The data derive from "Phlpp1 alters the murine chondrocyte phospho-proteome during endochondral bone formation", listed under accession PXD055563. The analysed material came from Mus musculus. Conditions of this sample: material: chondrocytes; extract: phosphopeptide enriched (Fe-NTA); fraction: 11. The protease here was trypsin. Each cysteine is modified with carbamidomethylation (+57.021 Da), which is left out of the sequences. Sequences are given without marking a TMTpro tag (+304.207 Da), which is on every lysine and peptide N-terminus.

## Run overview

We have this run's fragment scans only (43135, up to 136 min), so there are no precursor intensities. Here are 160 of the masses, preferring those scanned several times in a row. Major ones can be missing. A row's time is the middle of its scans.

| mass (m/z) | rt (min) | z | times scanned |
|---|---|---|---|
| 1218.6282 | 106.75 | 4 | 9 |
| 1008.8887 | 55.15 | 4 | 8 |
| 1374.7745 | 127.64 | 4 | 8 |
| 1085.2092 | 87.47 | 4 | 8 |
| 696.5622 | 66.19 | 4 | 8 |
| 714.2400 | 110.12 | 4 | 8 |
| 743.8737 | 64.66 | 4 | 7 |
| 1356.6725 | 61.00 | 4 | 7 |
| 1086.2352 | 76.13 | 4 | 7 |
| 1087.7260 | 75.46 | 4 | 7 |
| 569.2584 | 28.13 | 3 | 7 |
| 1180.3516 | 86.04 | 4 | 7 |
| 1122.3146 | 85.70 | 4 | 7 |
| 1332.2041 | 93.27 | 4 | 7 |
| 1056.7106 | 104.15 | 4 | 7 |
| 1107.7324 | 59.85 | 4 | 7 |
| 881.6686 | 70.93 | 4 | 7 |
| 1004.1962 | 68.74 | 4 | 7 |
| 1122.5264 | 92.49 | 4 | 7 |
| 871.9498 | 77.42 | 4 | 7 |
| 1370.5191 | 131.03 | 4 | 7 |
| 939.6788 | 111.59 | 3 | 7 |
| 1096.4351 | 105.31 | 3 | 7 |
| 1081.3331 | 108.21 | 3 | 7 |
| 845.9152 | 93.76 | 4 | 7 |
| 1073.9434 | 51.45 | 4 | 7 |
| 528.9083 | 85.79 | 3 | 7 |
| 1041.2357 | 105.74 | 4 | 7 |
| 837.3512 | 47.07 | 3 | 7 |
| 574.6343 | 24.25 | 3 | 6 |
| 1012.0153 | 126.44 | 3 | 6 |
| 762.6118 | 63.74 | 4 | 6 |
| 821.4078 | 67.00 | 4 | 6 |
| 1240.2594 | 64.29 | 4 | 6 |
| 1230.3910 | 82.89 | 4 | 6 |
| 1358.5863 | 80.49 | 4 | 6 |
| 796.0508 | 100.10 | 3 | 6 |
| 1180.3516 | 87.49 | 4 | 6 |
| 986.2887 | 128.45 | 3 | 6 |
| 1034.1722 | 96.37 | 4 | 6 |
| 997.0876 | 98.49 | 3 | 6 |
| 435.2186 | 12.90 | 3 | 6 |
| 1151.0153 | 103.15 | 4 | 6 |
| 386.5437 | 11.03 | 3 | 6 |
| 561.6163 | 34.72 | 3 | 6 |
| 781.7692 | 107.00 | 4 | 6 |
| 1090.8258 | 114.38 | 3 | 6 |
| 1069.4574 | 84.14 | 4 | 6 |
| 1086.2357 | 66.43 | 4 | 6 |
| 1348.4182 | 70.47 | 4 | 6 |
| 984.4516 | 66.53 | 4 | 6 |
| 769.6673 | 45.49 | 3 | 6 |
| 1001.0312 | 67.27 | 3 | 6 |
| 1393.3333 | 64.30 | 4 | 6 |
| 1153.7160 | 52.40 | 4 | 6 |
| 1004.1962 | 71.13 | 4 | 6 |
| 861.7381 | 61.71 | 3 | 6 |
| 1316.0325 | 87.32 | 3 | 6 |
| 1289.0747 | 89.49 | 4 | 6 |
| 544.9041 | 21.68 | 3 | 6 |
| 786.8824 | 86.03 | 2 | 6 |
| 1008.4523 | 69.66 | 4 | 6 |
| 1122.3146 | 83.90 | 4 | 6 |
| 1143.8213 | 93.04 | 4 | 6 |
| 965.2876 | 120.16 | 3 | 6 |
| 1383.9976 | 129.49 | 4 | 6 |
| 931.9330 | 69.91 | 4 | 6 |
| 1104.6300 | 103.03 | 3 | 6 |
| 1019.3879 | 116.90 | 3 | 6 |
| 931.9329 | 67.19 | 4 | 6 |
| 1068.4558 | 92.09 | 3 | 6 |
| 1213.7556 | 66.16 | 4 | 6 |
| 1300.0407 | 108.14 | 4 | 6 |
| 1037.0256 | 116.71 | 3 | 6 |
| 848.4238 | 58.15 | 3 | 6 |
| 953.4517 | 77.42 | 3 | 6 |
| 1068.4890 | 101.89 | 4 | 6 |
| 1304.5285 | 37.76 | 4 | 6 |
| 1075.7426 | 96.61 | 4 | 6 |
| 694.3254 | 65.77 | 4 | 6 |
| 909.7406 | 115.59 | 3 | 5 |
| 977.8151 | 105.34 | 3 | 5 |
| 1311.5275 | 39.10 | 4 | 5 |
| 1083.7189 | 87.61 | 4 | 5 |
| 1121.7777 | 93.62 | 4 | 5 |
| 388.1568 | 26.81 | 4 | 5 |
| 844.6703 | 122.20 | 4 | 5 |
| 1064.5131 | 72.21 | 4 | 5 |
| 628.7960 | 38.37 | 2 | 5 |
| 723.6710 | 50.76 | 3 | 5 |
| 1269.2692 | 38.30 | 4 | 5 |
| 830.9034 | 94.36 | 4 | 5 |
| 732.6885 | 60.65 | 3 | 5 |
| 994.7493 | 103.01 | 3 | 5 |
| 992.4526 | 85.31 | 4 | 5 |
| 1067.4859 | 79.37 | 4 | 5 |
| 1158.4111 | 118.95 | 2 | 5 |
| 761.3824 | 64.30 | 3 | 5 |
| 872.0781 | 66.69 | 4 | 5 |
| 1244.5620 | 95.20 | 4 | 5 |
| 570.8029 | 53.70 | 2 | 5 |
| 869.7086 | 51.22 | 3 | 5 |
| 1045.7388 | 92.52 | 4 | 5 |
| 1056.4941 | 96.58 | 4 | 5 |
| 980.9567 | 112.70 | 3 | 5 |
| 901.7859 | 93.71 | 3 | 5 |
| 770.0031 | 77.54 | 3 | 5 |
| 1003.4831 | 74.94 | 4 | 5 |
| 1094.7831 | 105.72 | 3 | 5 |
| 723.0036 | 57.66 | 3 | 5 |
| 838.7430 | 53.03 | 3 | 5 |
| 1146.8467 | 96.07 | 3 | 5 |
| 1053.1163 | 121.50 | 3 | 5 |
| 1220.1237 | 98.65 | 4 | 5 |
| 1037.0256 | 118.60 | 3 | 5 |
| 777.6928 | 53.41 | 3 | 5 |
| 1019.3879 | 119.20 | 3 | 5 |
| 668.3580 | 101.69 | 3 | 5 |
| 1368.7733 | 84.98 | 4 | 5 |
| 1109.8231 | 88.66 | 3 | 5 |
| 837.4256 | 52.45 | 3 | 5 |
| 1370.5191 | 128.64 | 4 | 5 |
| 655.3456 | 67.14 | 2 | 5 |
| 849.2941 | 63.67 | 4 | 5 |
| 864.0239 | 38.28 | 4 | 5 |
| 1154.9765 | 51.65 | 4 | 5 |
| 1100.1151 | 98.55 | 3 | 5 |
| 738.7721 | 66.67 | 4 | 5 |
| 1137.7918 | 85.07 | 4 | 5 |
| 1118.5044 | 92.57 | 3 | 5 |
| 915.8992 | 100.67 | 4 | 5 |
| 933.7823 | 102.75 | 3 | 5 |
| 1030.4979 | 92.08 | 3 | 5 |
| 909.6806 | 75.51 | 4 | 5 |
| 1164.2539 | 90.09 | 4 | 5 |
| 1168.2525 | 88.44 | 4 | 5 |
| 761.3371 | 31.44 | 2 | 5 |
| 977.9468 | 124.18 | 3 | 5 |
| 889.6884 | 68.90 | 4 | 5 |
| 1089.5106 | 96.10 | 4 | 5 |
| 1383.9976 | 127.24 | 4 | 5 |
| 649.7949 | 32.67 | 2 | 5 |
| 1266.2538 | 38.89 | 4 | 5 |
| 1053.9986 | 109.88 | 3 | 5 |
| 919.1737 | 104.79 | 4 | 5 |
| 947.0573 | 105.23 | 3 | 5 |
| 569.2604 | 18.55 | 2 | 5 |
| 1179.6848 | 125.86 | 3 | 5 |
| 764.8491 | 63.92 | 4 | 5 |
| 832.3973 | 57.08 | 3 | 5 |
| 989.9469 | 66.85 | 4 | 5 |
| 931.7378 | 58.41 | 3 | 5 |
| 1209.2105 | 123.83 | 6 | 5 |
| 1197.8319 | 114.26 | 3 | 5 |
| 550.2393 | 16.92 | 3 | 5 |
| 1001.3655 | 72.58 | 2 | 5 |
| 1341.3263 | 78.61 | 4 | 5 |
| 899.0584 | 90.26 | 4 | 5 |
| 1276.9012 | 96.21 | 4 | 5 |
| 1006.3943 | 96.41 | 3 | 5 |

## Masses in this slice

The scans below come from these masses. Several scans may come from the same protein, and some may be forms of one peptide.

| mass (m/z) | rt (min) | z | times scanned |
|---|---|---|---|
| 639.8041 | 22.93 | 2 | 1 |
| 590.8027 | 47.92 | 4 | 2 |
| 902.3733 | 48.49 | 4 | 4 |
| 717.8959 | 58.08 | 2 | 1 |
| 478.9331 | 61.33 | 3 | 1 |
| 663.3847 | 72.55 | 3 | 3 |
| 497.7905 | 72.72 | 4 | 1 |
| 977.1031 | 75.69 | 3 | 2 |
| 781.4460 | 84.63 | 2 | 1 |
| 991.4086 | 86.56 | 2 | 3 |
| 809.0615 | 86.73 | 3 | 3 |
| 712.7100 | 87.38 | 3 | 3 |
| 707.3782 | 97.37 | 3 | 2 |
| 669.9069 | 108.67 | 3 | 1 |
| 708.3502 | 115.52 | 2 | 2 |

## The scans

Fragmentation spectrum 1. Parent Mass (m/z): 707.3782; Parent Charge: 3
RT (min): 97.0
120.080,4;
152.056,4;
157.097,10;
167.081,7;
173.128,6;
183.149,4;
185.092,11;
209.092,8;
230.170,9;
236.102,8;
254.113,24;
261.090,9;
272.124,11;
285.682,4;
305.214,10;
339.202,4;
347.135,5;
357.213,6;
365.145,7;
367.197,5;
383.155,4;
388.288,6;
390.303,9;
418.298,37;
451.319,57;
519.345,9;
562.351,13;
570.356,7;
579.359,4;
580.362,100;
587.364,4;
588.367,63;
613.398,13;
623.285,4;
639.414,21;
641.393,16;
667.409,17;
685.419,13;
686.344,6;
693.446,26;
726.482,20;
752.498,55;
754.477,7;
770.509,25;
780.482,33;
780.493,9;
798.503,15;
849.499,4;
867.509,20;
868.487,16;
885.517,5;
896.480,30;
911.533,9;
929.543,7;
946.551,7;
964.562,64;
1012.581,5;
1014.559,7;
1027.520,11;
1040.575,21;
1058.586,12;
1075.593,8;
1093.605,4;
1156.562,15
Ion assignments:
| m/z | ion |
|---|---|
| 451.319 | y1 +K |
| 580.362 | y2 +E |
| 693.446 | y3 +I |
| 780.482 | y4 +S |
| 867.509 | y5 +S |
| 964.562 | y6 +P |
| 1093.605 | y7 +E |
| 418.298 | b1 +I |
| 519.345 | b2 +T |
| 686.344 | b3 +S[Phospho] |
| 896.480 | b5 +PL |
| 1027.520 | b6 +M |
| 1156.562 | b7 +E |
| 562.351 | y2-H2O |
| 849.499 | y5-H2O |
| 946.551 | y6-H2O |
| 1075.593 | y7-H2O |
| 588.367 | b3-H3PO4 |
| 685.419 | b4-H3PO4 |
| 798.503 | b5-H3PO4 |
| 929.543 | b6-H3PO4 |
| 1058.586 | b7-H3PO4 |
| 390.303 | a1 |
| 868.487 | a5 |
| 157.097 | int(PS-CO) |
| 167.081 | int(PS-H2O) |
| 185.092 | int(PS) |
| 254.113 | int(PSS-H2O) |
| 261.090 | int(ME) |
| 272.124 | int(PSS) |
| 305.214 | intact tag |
Proposed peptide: ITS[Phospho]PLMEPSSIEK (99%)
Source protein: Proteasome subunit alpha type-5 (Psma5, Q9Z2U1)

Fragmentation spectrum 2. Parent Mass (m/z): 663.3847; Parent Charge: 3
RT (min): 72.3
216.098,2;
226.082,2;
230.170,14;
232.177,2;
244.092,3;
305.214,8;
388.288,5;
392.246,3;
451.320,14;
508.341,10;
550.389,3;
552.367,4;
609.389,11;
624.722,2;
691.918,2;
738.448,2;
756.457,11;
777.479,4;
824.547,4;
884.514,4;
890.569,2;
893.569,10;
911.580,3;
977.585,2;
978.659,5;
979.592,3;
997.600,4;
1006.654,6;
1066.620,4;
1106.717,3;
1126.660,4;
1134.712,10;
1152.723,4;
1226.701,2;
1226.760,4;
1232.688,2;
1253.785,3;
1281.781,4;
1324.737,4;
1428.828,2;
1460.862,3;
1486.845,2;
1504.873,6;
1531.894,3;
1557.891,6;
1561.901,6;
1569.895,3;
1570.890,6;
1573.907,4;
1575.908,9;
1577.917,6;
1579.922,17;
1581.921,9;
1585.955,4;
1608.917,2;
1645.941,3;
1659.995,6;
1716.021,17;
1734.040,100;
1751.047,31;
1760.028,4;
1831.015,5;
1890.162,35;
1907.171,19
Ion assignments:
| m/z | ion |
|---|---|
| 451.320 | y1 +K |
| 508.341 | y2 +G |
| 609.389 | y3 +T |
| 756.457 | y4 +F |
| 884.514 | y5 +Q |
| 997.600 | y6 +L |
| 392.246 | b1 +S |
| 824.547 | b2 +K |
| 1232.688 | b5 +S[Phospho]LQ |
| 738.448 | y4-H2O |
| 979.592 | y6-H2O |
| 1066.620 | y7-H3PO4 |
| 893.569 | b3-H3PO4 |
| 1006.654 | b4-H3PO4 |
| 1134.712 | b5-H3PO4 |
| 1281.781 | b6-H3PO4 |
| 691.918 | b7-H3PO4 2+ |
| 305.214 | intact tag |
Proposed peptide: SKS[Phospho]LQFTGK (99%)
Source protein: SUN domain-containing ossification factor (Suco, Q8C341)

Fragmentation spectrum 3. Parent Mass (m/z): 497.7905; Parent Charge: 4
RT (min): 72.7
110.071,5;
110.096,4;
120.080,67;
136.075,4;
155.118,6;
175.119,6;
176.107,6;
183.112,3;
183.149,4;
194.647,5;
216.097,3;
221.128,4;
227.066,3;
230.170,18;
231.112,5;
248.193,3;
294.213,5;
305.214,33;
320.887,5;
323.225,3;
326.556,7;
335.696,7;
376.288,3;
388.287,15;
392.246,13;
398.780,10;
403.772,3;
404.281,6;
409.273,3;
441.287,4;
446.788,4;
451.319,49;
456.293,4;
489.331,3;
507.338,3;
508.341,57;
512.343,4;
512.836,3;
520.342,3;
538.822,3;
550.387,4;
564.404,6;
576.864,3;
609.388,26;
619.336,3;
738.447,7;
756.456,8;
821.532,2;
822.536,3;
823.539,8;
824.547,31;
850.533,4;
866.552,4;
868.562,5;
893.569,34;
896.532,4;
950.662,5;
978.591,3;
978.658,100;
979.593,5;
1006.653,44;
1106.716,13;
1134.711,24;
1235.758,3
The same neutral mass as scan 2, in a different charge state and at about the same time. Recurring here: scan 2's b1, b2, y1, y2, y3 and y4.
Ion assignments:
| m/z | ion |
|---|---|
| 451.319 | y1 +K |
| 508.341 | y2 +G |
| 609.388 | y3 +T |
| 756.456 | y4 +F |
| 392.246 | b1 +S |
| 824.547 | b2 +K |
| 738.447 | y4-H2O |
| 979.593 | y6-H2O |
| 403.772 | b2-H2O 2+ |
| 893.569 | b3-H3PO4 |
| 1006.653 | b4-H3PO4 |
| 1134.711 | b5-H3PO4 |
| 120.080 | Imm-F |
| 305.214 | intact tag |
Proposed peptide: SKS[Phospho]LQFTGK (90%)
Source protein: SUN domain-containing ossification factor (Suco, Q8C341)

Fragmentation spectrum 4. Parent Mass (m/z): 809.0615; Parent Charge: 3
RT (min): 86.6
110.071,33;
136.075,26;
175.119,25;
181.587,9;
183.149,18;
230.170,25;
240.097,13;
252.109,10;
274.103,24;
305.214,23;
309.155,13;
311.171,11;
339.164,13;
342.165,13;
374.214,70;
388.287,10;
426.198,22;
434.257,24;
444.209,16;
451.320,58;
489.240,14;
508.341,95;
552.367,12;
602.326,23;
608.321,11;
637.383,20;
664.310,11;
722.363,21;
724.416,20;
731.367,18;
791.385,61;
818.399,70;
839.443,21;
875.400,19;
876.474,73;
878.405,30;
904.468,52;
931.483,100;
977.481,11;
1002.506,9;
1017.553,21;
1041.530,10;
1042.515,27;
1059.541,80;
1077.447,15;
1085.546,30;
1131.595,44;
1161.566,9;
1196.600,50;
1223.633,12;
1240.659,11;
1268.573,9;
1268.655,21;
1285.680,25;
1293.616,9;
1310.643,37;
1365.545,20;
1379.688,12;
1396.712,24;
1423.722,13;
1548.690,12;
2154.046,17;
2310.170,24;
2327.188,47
Ion assignments:
| m/z | ion |
|---|---|
| 175.119 | y1 +R |
| 374.214 | y3 +QA |
| 489.240 | y4 +D |
| 602.326 | y5 +I |
| 731.367 | y6 +E |
| 818.399 | y7 +S |
| 931.483 | y8 +L |
| 1059.541 | y9 +Q |
| 1196.600 | y10 +H |
| 1310.643 | y11 +N |
| 1423.722 | y12 +L |
| 434.257 | b1 +E |
| 608.321 | b3 +SS |
| 722.363 | b4 +N |
| 1041.530 | y9-H2O |
| 1042.515 | y9-NH3 |
| 1293.616 | y11-NH3 |
| 791.385 | b5-H3PO4 |
| 904.468 | b6-H3PO4 |
| 1017.553 | b7-H3PO4 |
| 1131.595 | b8-H3PO4 |
| 1268.655 | b9-H3PO4 |
| 1396.712 | b10-H3PO4 |
| 252.109 | int(NH) |
| 110.071 | Imm-H |
| 305.214 | intact tag |
Proposed peptide: ESSNS[Phospho]LLNHQLSEIDQAR (99%)
Source protein: HBS1-like protein (Hbs1l, Q69ZS7)

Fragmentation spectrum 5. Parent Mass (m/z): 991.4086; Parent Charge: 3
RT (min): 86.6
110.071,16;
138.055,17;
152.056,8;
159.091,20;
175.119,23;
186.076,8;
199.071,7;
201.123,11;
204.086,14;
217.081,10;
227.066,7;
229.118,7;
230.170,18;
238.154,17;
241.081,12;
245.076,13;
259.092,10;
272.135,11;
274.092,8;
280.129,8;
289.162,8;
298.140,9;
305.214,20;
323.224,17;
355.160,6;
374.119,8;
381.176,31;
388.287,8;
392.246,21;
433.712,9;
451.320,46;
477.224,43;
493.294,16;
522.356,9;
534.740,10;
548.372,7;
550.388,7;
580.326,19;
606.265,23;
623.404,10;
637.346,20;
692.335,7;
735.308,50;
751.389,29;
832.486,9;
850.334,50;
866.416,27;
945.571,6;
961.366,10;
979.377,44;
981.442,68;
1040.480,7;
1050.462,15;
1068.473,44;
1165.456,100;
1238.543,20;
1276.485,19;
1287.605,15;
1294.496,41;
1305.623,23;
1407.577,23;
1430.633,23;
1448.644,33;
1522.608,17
Ion assignments:
| m/z | ion |
|---|---|
| 175.119 | y1 +R |
| 289.162 | y2 +N |
| 477.224 | y4 +GM |
| 606.265 | y5 +E |
| 735.308 | y6 +E |
| 850.334 | y7 +D |
| 979.377 | y8 +E |
| 1165.456 | y9 +W |
| 1294.496 | y10 +E |
| 1407.577 | y11 +L |
| 1522.608 | y12 +D |
| 392.246 | b1 +S |
| 493.294 | b2 +T |
| 580.326 | b3 +S |
| 637.346 | b4 +G |
| 751.389 | b5 +N |
| 866.416 | b6 +D |
| 981.442 | b7 +D |
| 1068.473 | b8 +S |
| 272.135 | y2-NH3 |
| 961.366 | y8-H2O |
| 1276.485 | y10-H2O |
| 1050.462 | b8-H2O |
| 1238.543 | b10-H3PO4 |
| 1040.480 | a8 |
| 201.123 | int(LD-CO) |
| 217.081 | int(ED-CO) |
| 227.066 | int(ED-H2O) |
| 229.118 | int(LD) |
| 241.081 | int(EE-H2O) |
| 245.076 | int(ED) |
| 259.092 | int(EE) |
| 374.119 | int(EDE) |
| 159.091 | Imm-W |
| 305.214 | intact tag |
Proposed peptide: STSGNDDSTS[Phospho]LDLEWEDEEGMNR picked at isotope +1 (85%) / STSGNDDST[Phospho]SLDLEWEDEEGMNR picked at isotope +1 (15%)
Source protein: AP1AR (Ap1ar, E9PYF7)

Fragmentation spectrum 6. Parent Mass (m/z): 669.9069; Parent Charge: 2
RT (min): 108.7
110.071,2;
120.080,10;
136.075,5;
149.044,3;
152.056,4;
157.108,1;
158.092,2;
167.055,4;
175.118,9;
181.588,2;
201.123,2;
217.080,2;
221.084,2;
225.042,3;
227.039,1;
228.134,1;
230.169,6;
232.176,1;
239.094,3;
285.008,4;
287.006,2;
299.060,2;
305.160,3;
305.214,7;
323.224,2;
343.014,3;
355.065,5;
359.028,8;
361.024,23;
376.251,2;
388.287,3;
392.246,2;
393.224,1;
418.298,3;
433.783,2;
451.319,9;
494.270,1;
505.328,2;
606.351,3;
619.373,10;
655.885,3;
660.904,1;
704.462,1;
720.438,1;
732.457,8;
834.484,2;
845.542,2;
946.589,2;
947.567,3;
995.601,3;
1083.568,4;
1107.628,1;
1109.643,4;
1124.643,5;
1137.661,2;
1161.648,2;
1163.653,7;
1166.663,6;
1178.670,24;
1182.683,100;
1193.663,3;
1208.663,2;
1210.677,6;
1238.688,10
Ion assignments:
| m/z | ion |
|---|---|
| 175.118 | y1 +R |
| 393.224 | y3 +AF |
| 494.270 | y4 +T |
| 720.438 | y6 +IL |
| 834.484 | y7 +N |
| 947.567 | y8 +L |
| 392.246 | b1 +S |
| 505.328 | b2 +L |
| 619.373 | b3 +N |
| 732.457 | b4 +I |
| 845.542 | b5 +L |
| 946.589 | b6 +T |
| 157.108 | y1-H2O |
| 158.092 | y1-NH3 |
| 305.160 | y2-NH3 |
| 704.462 | a4 |
| 660.904 | parent-H2O 2+ |
| 120.080 | Imm-F |
| 305.214 | intact tag |
Proposed peptide: SLNILTAFR (99%)
Source protein: Endoplasmic reticulum resident protein 29 (Erp29, P57759)

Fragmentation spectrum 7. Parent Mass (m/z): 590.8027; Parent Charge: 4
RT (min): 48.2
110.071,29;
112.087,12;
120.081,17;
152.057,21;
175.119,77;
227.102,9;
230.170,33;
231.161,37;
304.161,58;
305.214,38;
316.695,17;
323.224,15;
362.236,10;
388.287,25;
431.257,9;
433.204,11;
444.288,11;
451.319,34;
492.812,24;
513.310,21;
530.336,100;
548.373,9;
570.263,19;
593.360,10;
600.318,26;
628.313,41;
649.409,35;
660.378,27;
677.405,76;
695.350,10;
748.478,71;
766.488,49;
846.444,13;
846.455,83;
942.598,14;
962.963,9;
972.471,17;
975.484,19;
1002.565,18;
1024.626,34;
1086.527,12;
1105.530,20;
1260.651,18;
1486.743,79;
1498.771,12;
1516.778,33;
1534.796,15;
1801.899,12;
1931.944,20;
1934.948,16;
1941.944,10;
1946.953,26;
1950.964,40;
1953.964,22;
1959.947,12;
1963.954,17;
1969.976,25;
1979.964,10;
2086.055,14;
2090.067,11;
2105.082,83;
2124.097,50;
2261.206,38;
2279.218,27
Ion assignments:
| m/z | ion |
|---|---|
| 175.119 | y1 +R |
| 304.161 | y2 +E |
| 433.204 | y3 +E |
| 570.263 | y4 +H |
| 1002.565 | y5 +K |
| 1260.651 | y7 +EE |
| 695.350 | y8 2+ +E |
| 1486.743 | y9 +P |
| 231.161 | b1 2+ +R |
| 628.313 | b2 +S[Phospho] |
| 1801.899 | y12-H3PO4 |
| 530.336 | b2-H3PO4 |
| 677.405 | b3-H3PO4 |
| 600.318 | a2 |
| 110.071 | Imm-H |
| 112.087 | Imm-R-NH3 |
| 120.081 | Imm-F |
| 305.214 | intact tag |
Proposed peptide: RS[Phospho]FVPEEEKHEER (99%)
Source protein: PHD finger protein 14 (Phf14, Q9D4H9)

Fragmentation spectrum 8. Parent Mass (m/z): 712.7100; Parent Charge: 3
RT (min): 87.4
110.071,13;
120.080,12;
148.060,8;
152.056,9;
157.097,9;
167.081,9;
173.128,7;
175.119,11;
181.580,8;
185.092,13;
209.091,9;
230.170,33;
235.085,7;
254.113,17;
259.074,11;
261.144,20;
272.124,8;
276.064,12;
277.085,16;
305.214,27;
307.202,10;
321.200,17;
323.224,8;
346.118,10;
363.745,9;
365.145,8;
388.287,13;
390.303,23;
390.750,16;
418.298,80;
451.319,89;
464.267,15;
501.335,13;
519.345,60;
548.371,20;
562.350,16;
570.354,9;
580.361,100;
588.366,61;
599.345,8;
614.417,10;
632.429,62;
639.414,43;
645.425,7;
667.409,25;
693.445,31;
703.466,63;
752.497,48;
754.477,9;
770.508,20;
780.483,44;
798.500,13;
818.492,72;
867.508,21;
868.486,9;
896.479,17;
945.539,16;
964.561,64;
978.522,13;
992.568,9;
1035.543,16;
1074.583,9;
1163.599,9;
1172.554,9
Relative to scan 1, this peptide measures about 16.00 Da heavier. The peaks in common include that scan's b2, b5, y1, y2, y3, y4, y5 and y6. Moved by the same mass: scan 1's b7 to 1172.554.
Ion assignments:
| m/z | ion |
|---|---|
| 451.319 | y1 +K |
| 580.361 | y2 +E |
| 693.445 | y3 +I |
| 780.483 | y4 +S |
| 867.508 | y5 +S |
| 964.561 | y6 +P |
| 418.298 | b1 +I |
| 519.345 | b2 +T |
| 896.479 | b5 +S[Phospho]PL |
| 1172.554 | b7 +M[Oxidation]E |
| 562.350 | y2-H2O |
| 501.335 | b2-H2O |
| 588.366 | b3-H3PO4 |
| 798.500 | b5-H3PO4 |
| 945.539 | b6-H3PO4 |
| 1074.583 | b7-H3PO4 |
| 390.303 | a1 |
| 868.486 | a5 |
| 157.097 | int(PS-CO) |
| 167.081 | int(PS-H2O) |
| 185.092 | int(PS) |
| 254.113 | int(PSS-H2O) |
| 259.074 | int(M[Oxidation]E-H2O) |
| 272.124 | int(PSS) |
| 277.085 | int(M[Oxidation]E) |
| 305.214 | intact tag |
Proposed peptide: ITS[Phospho]PLM[Oxidation]EPSSIEK (99%)
Source protein: Proteasome subunit alpha type-5 (Psma5, Q9Z2U1)

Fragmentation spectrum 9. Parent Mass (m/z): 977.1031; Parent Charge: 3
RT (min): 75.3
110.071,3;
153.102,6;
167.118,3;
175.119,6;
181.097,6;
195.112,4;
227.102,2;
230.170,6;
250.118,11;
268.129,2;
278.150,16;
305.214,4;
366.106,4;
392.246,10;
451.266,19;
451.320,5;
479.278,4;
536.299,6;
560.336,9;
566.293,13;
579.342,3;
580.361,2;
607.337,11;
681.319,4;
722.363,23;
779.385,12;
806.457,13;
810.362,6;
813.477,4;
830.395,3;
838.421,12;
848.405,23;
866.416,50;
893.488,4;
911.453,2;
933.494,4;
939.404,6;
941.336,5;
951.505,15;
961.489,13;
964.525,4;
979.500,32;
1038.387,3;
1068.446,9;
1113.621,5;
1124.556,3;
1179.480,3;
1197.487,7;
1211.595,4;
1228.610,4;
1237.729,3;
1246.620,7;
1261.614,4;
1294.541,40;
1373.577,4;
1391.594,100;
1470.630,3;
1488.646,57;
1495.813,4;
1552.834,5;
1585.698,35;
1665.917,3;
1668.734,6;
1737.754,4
Ion assignments:
| m/z | ion |
|---|---|
| 175.119 | y1 +R |
| 451.266 | y3 +LY |
| 566.293 | y4 +D |
| 681.319 | y5 +D |
| 810.362 | y6 +E |
| 939.404 | y7 +E |
| 1068.446 | y8 +E |
| 1197.487 | y9 +E |
| 1294.541 | y10 +P |
| 1391.594 | y11 +P |
| 1488.646 | y12 +P |
| 1585.698 | y13 +P |
| 392.246 | b1 +S |
| 479.278 | b2 +S |
| 536.299 | b3 +G |
| 607.337 | b4 +A |
| 722.363 | b5 +D |
| 779.385 | b6 +G |
| 866.416 | b7 +S |
| 979.500 | b8 +L |
| 1179.480 | y9-H2O |
| 1373.577 | y11-H2O |
| 1470.630 | y12-H2O |
| 1668.734 | y14-H3PO4 |
| 848.405 | b7-H2O |
| 961.489 | b8-H2O |
| 1246.620 | b11-H3PO4 |
| 579.342 | a4 |
| 838.421 | a7 |
| 951.505 | a8 |
| 167.118 | int(PP-CO) |
| 195.112 | int(PP) |
| 227.102 | int(PE) |
| 366.106 | int(PST[Phospho]) |
| 305.214 | intact tag |
Proposed peptide: SSGADGSLPST[Phospho]PPPPEEEEDDLYR (80%) / SSGADGSLPS[Phospho]TPPPPEEEEDDLYR (20%)
Source protein: Induced myeloid leukemia cell differentiation protein Mcl-1 homolog (Mcl1, P97287)

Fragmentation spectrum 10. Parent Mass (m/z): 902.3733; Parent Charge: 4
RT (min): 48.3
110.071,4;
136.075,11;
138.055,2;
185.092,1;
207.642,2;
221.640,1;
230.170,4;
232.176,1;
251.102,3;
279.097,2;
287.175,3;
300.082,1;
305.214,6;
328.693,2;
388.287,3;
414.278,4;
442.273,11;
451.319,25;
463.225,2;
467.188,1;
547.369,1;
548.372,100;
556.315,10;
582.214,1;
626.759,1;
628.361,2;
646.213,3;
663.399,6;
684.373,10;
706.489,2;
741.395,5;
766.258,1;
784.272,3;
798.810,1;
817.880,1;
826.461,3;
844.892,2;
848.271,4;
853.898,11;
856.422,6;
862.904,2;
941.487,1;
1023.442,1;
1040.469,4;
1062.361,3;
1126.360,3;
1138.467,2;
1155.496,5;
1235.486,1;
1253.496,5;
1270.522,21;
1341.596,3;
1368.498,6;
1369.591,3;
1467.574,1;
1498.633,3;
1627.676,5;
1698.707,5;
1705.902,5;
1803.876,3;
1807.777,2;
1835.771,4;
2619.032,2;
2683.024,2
Ion assignments:
| m/z | ion |
|---|---|
| 451.319 | y1 +K |
| 548.372 | y2 +P |
| 663.399 | y3 +D |
| 826.461 | y4 +Y |
| 941.487 | y5 +D |
| 442.273 | b1 +H |
| 221.640 | b1 2+ |
| 556.315 | b2 +N |
| 684.373 | b3 +Q |
| 741.395 | b4 +G |
| 856.422 | b5 +D |
| 1368.498 | b9 |
| 1467.574 | b10 +V |
| 798.810 | b11 2+ +E |
| 463.225 | b6-H3PO4 2+ |
| 1040.469 | b7-H3PO4 |
| 1155.496 | b8-H3PO4 |
| 1270.522 | b9-H3PO4 |
| 1369.591 | b10-H3PO4 |
| 1498.633 | b11-H3PO4 |
| 1627.676 | b12-H3PO4 |
| 1698.707 | b13-H3PO4 |
| 1835.771 | b14-H3PO4 |
| 2683.024 | b22-H3PO4 |
| 414.278 | a1 |
| 251.102 | int(DY-CO) |
| 279.097 | int(DY) |
| 467.188 | int(EEAH) |
| 646.213 | int(PM[Oxidation]DGND) |
| 110.071 | Imm-H |
| 136.075 | Imm-Y |
| 305.214 | intact tag |
Proposed peptide: HNQGDS[Phospho]DDDVEEAHPM[Oxidation]DGNDSDYDPK (99%)
Source protein: REST corepressor 3 (Rcor3, Q6PGA0)

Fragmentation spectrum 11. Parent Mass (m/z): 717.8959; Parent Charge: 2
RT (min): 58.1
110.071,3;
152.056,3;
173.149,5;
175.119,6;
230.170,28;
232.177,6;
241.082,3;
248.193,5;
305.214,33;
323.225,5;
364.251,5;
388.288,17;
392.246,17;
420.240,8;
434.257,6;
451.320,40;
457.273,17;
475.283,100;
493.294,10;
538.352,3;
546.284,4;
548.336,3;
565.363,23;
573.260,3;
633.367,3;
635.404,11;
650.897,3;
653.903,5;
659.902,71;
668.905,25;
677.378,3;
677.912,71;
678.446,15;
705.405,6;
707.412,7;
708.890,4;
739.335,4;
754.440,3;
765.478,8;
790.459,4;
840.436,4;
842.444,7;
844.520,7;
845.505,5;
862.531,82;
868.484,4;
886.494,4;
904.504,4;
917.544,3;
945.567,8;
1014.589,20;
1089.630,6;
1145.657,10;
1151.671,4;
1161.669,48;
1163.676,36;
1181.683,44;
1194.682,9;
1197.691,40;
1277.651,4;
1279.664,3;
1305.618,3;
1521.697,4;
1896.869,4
Ion assignments:
| m/z | ion |
|---|---|
| 451.320 | y1 +K |
| 565.363 | y2 +N |
| 678.446 | y3 +L |
| 765.478 | y4 +S |
| 862.531 | y5 +P |
| 392.246 | b1 +S |
| 573.260 | b2 +T[Phospho] |
| 548.336 | y2-NH3 |
| 844.520 | y5-H2O |
| 845.505 | y5-NH3 |
| 945.567 | y6-H3PO4 |
| 475.283 | b2-H3PO4 |
| 739.335 | b4-H2O |
| 886.494 | b6-H3PO4 |
| 364.251 | a1 |
| 668.905 | parent-H3PO4 2+ |
| 708.890 | parent-H2O 2+ |
| 305.214 | intact tag |
Proposed peptide: ST[Phospho]PSLNK (99%)
Source protein: Protein furry homolog (Fry, E9Q8I9)

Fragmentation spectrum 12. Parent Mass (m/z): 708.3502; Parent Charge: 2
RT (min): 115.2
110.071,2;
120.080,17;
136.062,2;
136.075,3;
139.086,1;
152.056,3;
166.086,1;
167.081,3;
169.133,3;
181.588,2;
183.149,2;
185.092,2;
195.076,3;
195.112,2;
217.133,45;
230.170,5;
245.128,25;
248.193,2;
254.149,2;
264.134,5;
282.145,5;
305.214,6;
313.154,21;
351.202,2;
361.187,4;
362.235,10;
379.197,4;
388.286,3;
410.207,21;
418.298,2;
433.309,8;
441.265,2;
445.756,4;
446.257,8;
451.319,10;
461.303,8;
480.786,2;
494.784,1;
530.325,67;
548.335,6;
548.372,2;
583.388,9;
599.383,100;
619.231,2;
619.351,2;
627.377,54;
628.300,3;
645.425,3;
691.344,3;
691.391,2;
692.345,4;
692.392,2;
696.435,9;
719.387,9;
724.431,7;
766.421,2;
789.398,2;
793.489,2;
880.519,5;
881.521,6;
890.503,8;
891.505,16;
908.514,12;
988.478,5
Ion assignments:
| m/z | ion |
|---|---|
| 166.086 | y1 +F |
| 313.154 | y2 +F |
| 410.207 | y3 +P |
| 691.344 | y6 +PPS |
| 362.235 | b1 +G |
| 461.303 | b2 +V |
| 628.300 | b3 +S[Phospho] |
| 530.325 | b3-H3PO4 |
| 627.377 | b4-H3PO4 |
| 724.431 | b5-H3PO4 |
| 908.514 | b7-H3PO4 |
| 988.478 | b7-H2O |
| 433.309 | a2 |
| 167.081 | int(PS-H2O) |
| 185.092 | int(PS) |
| 195.112 | int(PP) |
| 217.133 | int(PF-CO) |
| 245.128 | int(PF) |
| 264.134 | int(PPS-H2O) |
| 282.145 | int(PPS) |
| 379.197 | int(PPPS) |
| 120.080 | Imm-F |
| 305.214 | intact tag |
Proposed peptide: GVS[Phospho]PPPSPFF (99%)
Source protein: Protein furry homolog (Fry, E9Q8I9)

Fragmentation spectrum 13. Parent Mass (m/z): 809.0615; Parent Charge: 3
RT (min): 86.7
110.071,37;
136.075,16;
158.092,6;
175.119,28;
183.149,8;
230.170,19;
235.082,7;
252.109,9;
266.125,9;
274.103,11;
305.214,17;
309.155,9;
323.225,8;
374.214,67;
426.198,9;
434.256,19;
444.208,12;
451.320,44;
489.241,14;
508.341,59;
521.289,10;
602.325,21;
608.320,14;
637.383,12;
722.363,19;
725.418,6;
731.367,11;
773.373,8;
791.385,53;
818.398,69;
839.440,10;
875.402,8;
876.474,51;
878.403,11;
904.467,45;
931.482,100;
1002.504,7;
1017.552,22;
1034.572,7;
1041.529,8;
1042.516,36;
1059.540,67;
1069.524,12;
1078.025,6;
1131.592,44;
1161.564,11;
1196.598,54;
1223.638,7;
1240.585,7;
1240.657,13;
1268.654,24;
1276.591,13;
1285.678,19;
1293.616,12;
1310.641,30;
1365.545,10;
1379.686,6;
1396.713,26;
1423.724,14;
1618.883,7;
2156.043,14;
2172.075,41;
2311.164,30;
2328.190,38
Same precursor as scan 4 and at about the same time. The peaks in common include that scan's y5, y6, y7, y8, y9, y10, y11 and y12.
Ion assignments:
| m/z | ion |
|---|---|
| 175.119 | y1 +R |
| 374.214 | y3 +QA |
| 489.241 | y4 +D |
| 602.325 | y5 +I |
| 731.367 | y6 +E |
| 818.398 | y7 +S |
| 931.482 | y8 +L |
| 1059.540 | y9 +Q |
| 1196.598 | y10 +H |
| 1310.641 | y11 +N |
| 1423.724 | y12 +L |
| 434.256 | b1 +E |
| 521.289 | b2 +S |
| 608.320 | b3 +S |
| 722.363 | b4 +N |
| 158.092 | y1-NH3 |
| 1041.529 | y9-H2O |
| 1042.516 | y9-NH3 |
| 1293.616 | y11-NH3 |
| 791.385 | b5-H3PO4 |
| 904.467 | b6-H3PO4 |
| 1017.552 | b7-H3PO4 |
| 1131.592 | b8-H3PO4 |
| 1268.654 | b9-H3PO4 |
| 1396.713 | b10-H3PO4 |
| 252.109 | int(NH) |
| 266.125 | int(HQ) |
| 110.071 | Imm-H |
| 305.214 | intact tag |
Proposed peptide: ESSNS[Phospho]LLNHQLSEIDQAR (99%)
Source protein: HBS1-like protein (Hbs1l, Q69ZS7)

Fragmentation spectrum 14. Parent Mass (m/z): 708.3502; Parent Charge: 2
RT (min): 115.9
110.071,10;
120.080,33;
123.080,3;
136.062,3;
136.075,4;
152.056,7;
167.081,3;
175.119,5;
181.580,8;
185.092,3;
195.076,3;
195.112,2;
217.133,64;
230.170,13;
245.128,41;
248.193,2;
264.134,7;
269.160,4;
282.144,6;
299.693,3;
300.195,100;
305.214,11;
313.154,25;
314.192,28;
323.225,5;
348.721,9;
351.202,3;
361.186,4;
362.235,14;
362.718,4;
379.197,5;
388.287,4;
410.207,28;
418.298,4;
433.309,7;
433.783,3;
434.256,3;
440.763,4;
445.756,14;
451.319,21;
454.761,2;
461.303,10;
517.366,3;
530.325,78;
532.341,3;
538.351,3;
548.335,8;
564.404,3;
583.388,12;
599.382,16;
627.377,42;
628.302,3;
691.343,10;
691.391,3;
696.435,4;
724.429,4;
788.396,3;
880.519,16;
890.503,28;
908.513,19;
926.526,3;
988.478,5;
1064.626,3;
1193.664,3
Same precursor as scan 12. Recurring here: scan 12's b1, b2, b3, y2, y3 and y6.
Ion assignments:
| m/z | ion |
|---|---|
| 313.154 | y2 +FF |
| 410.207 | y3 +P |
| 691.343 | y6 +PPS |
| 788.396 | y7 +P |
| 362.235 | b1 +G |
| 461.303 | b2 +V |
| 628.302 | b3 +S[Phospho] |
| 530.325 | b3-H3PO4 |
| 627.377 | b4-H3PO4 |
| 724.429 | b5-H3PO4 |
| 908.513 | b7-H3PO4 |
| 988.478 | b7-H2O |
| 433.309 | a2 |
| 264.134 | int(PPS-H2O) |
| 282.144 | int(PPS) |
| 379.197 | int(PPPS) |
| 120.080 | Imm-F |
| 305.214 | intact tag |
Proposed peptide: GVS[Phospho]PPPSPFF (99%)
Source protein: Protein furry homolog (Fry, E9Q8I9)

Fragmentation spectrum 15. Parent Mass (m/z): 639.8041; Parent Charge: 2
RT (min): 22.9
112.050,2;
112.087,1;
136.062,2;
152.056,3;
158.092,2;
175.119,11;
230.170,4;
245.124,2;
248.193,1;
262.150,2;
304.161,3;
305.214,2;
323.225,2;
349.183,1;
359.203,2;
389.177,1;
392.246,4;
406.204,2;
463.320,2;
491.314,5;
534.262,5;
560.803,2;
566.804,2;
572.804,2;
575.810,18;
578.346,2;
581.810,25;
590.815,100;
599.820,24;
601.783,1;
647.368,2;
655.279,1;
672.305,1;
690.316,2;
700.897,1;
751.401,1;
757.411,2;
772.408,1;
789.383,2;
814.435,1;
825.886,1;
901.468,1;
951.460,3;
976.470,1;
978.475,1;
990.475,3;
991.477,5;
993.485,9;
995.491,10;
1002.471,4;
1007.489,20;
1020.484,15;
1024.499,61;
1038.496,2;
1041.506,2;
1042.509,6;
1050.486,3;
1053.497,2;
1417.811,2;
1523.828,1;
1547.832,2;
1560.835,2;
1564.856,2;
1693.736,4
Ion assignments:
| m/z | ion |
|---|---|
| 175.119 | y1 +R |
| 262.150 | y2 +S |
| 349.183 | y3 +S |
| 406.204 | y4 +G |
| 534.262 | y5 +Q |
| 392.246 | b1 +S |
| 491.314 | b2 +V |
| 578.346 | b3 +S |
| 158.092 | y1-NH3 |
| 245.124 | y2-NH3 |
| 389.177 | y4-NH3 |
| 690.316 | y7-H3PO4 |
| 789.383 | y8-H3PO4 |
| 647.368 | b4-H3PO4 |
| 463.320 | a2 |
| 590.815 | parent-H3PO4 2+ |
| 112.087 | Imm-R-NH3 |
| 305.214 | intact tag |
Proposed peptide: SVSS[Phospho]QGSSR (98%)
Source protein: Unconventional myosin-X (Myo10, F8VQB6)

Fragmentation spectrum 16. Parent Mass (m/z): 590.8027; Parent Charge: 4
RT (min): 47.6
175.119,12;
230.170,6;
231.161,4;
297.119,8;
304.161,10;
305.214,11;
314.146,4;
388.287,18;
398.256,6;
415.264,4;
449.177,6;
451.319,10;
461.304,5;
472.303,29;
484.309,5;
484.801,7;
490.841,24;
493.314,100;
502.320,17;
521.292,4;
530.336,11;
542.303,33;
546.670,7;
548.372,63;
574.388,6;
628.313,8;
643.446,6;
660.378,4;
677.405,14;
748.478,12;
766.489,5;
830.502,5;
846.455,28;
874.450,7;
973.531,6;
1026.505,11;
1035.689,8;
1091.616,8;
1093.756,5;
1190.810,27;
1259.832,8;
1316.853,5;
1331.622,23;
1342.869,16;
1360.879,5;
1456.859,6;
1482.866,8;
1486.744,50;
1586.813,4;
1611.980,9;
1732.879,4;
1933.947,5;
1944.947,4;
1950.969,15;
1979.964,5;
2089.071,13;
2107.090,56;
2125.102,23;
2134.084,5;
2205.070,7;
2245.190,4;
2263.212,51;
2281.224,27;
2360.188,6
Same precursor as scan 7. Shared peaks include scan 7's b1 2+, b2, y1, y2 and y9.
Ion assignments:
| m/z | ion |
|---|---|
| 175.119 | y1 +R |
| 304.161 | y2 +E |
| 1486.744 | y9 |
| 1732.879 | y11 +FV |
| 231.161 | b1 2+ +R |
| 628.313 | b2 +S[Phospho] |
| 874.450 | b4 +FV |
| 530.336 | b2-H3PO4 |
| 677.405 | b3-H3PO4 |
| 846.455 | a4 |
| 2360.188 | parent |
| 305.214 | intact tag |
Proposed peptide: RS[Phospho]FVPEEEKHEER (90%)
Source protein: PHD finger protein 14 (Phf14, Q9D4H9)

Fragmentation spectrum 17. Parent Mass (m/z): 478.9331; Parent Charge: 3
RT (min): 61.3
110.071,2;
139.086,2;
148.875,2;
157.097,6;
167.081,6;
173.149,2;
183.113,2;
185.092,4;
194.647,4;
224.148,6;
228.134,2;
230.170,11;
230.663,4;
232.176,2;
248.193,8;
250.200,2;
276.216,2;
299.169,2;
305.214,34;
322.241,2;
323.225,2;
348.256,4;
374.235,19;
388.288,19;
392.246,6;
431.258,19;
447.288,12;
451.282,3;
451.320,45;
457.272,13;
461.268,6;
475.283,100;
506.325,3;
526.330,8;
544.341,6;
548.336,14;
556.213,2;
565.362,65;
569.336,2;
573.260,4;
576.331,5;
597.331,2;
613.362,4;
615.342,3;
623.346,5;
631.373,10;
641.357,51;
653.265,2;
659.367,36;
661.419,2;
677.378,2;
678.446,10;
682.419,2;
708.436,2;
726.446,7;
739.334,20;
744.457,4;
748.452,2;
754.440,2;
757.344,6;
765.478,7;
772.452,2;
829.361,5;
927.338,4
Same neutral mass as scan 11, in a different charge state, but 3 min later. Shared peaks include scan 11's b1, b2, y1, y2, y3 and y4.
Ion assignments:
| m/z | ion |
|---|---|
| 451.320 | y1 +K |
| 565.362 | y2 +N |
| 678.446 | y3 +L |
| 765.478 | y4 +S |
| 392.246 | b1 +S |
| 573.260 | b2 +T[Phospho] |
| 757.344 | b4 +PS |
| 548.336 | y2-NH3 |
| 661.419 | y3-NH3 |
| 748.452 | y4-NH3 |
| 374.235 | y4-H2O 2+ |
| 475.283 | b2-H3PO4 |
| 659.367 | b4-H3PO4 |
| 739.334 | b4-H2O |
| 772.452 | b5-H3PO4 |
| 157.097 | int(PS-CO) |
| 167.081 | int(PS-H2O) |
| 185.092 | int(PS) |
| 228.134 | int(LN) |
| 305.214 | intact tag |
Proposed peptide: ST[Phospho]PSLNK (95%)
Source protein: Protein furry homolog (Fry, E9Q8I9)

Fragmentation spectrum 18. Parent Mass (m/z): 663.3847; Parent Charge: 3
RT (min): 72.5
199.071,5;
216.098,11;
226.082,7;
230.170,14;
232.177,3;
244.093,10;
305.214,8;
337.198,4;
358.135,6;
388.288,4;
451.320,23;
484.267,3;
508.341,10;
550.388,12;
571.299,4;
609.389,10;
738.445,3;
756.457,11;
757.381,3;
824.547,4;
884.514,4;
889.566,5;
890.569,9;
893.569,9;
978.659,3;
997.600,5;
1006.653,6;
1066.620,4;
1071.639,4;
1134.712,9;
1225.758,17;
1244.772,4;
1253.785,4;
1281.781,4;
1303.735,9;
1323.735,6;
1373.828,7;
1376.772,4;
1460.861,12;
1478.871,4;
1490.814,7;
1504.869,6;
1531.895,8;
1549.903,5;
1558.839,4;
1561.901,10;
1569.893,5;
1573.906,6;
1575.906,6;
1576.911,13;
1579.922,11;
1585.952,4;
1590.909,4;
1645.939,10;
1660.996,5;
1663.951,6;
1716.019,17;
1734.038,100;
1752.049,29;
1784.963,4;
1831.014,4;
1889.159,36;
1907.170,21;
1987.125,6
Same precursor as scan 2 and at about the same time. Recurring here: scan 2's b2, y1, y2, y3, y4, y5 and y6.
Ion assignments:
| m/z | ion |
|---|---|
| 451.320 | y1 +K |
| 508.341 | y2 +G |
| 609.389 | y3 +T |
| 756.457 | y4 +F |
| 884.514 | y5 +Q |
| 997.600 | y6 +L |
| 824.547 | b2 +SK |
| 738.445 | y4-H2O |
| 1066.620 | y7-H3PO4 |
| 893.569 | b3-H3PO4 |
| 1006.653 | b4-H3PO4 |
| 1134.712 | b5-H3PO4 |
| 1281.781 | b6-H3PO4 |
| 305.214 | intact tag |
Proposed peptide: SKS[Phospho]LQFTGK (95%)
Source protein: SUN domain-containing ossification factor (Suco, Q8C341)

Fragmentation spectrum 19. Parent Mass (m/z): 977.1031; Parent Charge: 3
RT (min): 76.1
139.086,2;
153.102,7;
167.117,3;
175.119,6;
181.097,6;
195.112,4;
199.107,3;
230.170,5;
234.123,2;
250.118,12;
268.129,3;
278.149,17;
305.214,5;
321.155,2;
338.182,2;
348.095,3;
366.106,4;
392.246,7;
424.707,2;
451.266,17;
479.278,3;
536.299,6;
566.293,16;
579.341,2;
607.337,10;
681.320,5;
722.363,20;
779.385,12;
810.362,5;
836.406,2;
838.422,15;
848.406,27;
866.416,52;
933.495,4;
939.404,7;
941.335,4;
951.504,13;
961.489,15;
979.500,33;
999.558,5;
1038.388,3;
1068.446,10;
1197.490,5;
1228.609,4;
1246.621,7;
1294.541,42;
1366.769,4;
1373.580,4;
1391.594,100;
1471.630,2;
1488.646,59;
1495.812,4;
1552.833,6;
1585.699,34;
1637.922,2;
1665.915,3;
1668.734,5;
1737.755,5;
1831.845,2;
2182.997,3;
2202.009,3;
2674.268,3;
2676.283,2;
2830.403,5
Ion assignments:
| m/z | ion |
|---|---|
| 175.119 | y1 +R |
| 338.182 | y2 +Y |
| 451.266 | y3 +L |
| 566.293 | y4 +D |
| 681.320 | y5 +D |
| 810.362 | y6 +E |
| 939.404 | y7 +E |
| 1068.446 | y8 +E |
| 1197.490 | y9 +E |
| 1294.541 | y10 +P |
| 1391.594 | y11 +P |
| 1488.646 | y12 +P |
| 1585.699 | y13 +P |
| 392.246 | b1 +S |
| 479.278 | b2 +S |
| 536.299 | b3 +G |
| 607.337 | b4 +A |
| 722.363 | b5 +D |
| 779.385 | b6 +G |
| 866.416 | b7 +S |
| 979.500 | b8 +L |
| 321.155 | y2-NH3 |
| 1373.580 | y11-H2O |
| 1471.630 | y12-NH3 |
| 1668.734 | y14-H3PO4 |
| 848.406 | b7-H2O |
| 961.489 | b8-H2O |
| 1246.621 | b11-H3PO4 |
| 579.341 | a4 |
| 838.422 | a7 |
| 951.504 | a8 |
| 167.117 | int(PP-CO) |
| 195.112 | int(PP) |
| 348.095 | int(PST[Phospho]-H2O) |
| 366.106 | int(PST[Phospho]) |
| 305.214 | intact tag |
Proposed peptide: SSGADGSLPST[Phospho]PPPPEEEEDDLYR (75%) / SSGADGSLPS[Phospho]TPPPPEEEEDDLYR (20%)
Source protein: Induced myeloid leukemia cell differentiation protein Mcl-1 homolog (Mcl1, P97287)

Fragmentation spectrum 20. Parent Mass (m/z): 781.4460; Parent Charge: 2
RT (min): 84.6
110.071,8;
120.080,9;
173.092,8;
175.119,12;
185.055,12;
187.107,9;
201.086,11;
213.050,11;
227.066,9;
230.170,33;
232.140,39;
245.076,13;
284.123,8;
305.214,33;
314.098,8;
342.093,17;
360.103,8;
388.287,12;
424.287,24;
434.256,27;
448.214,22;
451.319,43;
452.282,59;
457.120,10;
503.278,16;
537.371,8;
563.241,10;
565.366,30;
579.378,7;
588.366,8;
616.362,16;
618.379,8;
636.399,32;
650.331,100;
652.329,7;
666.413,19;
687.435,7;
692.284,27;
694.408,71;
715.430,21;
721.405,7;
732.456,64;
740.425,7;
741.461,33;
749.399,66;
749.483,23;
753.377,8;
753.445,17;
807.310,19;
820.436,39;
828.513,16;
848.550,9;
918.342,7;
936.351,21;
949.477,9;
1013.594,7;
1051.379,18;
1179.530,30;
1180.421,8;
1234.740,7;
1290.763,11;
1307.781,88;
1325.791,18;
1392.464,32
Ion assignments:
| m/z | ion |
|---|---|
| 451.319 | y1 +K |
| 579.378 | y2 +Q |
| 636.399 | y3 +G |
| 749.483 | y4 +L |
| 848.550 | y5 +V |
| 434.256 | b1 +E |
| 503.278 | b2-H3PO4 |
| 616.362 | b3-H3PO4 |
| 715.430 | b4-H3PO4 |
| 828.513 | b5-H3PO4 |
| 1013.594 | b7-H3PO4 |
| 732.456 | parent-H3PO4 2+ |
| 305.214 | intact tag |
Proposed peptide: ES[Phospho]LVLGQK (99%)
Source protein: Zinc finger FYVE domain-containing protein 16 (Zfyve16, Q80U44)

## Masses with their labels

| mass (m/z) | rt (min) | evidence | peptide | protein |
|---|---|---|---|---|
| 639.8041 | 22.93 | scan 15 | SVSS[Phospho]QGSSR | Myo10 |
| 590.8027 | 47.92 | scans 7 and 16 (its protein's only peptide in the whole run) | RS[Phospho]FVPEEEKHEER | Phf14 (rests on one peptide) |
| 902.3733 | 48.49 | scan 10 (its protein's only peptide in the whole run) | HNQGDS[Phospho]DDDVEEAHPM[Oxidation]DGNDSDYDPK | Rcor3 (rests on one peptide) |
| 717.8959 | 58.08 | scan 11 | ST[Phospho]PSLNK | Fry |
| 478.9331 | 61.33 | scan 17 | ST[Phospho]PSLNK | Fry |
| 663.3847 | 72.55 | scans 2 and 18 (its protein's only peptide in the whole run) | SKS[Phospho]LQFTGK | Suco (rests on one peptide) |
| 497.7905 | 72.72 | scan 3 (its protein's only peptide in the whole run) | SKS[Phospho]LQFTGK | Suco (rests on one peptide) |
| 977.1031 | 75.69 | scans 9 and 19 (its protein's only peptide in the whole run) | SSGADGSLPST[Phospho]PPPPEEEEDDLYR (site uncertain) | Mcl1 (rests on one peptide) |
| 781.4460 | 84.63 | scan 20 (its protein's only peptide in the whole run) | ES[Phospho]LVLGQK | Zfyve16 (rests on one peptide) |
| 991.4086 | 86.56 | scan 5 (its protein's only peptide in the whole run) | STSGNDDSTS[Phospho]LDLEWEDEEGMNR picked at isotope +1 (site uncertain) | Ap1ar (rests on one peptide) |
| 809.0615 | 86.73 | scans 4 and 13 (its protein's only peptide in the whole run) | ESSNS[Phospho]LLNHQLSEIDQAR | Hbs1l (rests on one peptide) |
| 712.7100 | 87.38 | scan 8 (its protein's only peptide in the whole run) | ITS[Phospho]PLM[Oxidation]EPSSIEK | Psma5 (rests on one peptide) |
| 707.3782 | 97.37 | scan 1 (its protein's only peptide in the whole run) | ITS[Phospho]PLMEPSSIEK | Psma5 (rests on one peptide) |
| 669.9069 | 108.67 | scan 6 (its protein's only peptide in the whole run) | SLNILTAFR | Erp29 (rests on one peptide) |
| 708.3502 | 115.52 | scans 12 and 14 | GVS[Phospho]PPPSPFF | Fry |

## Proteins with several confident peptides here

- Scans 11, 12, 14 and 17: 2 peptides of Protein furry homolog (Fry, E9Q8I9). These scans cover residues 2515-2521 and 2663-2672 of its 3020 residues.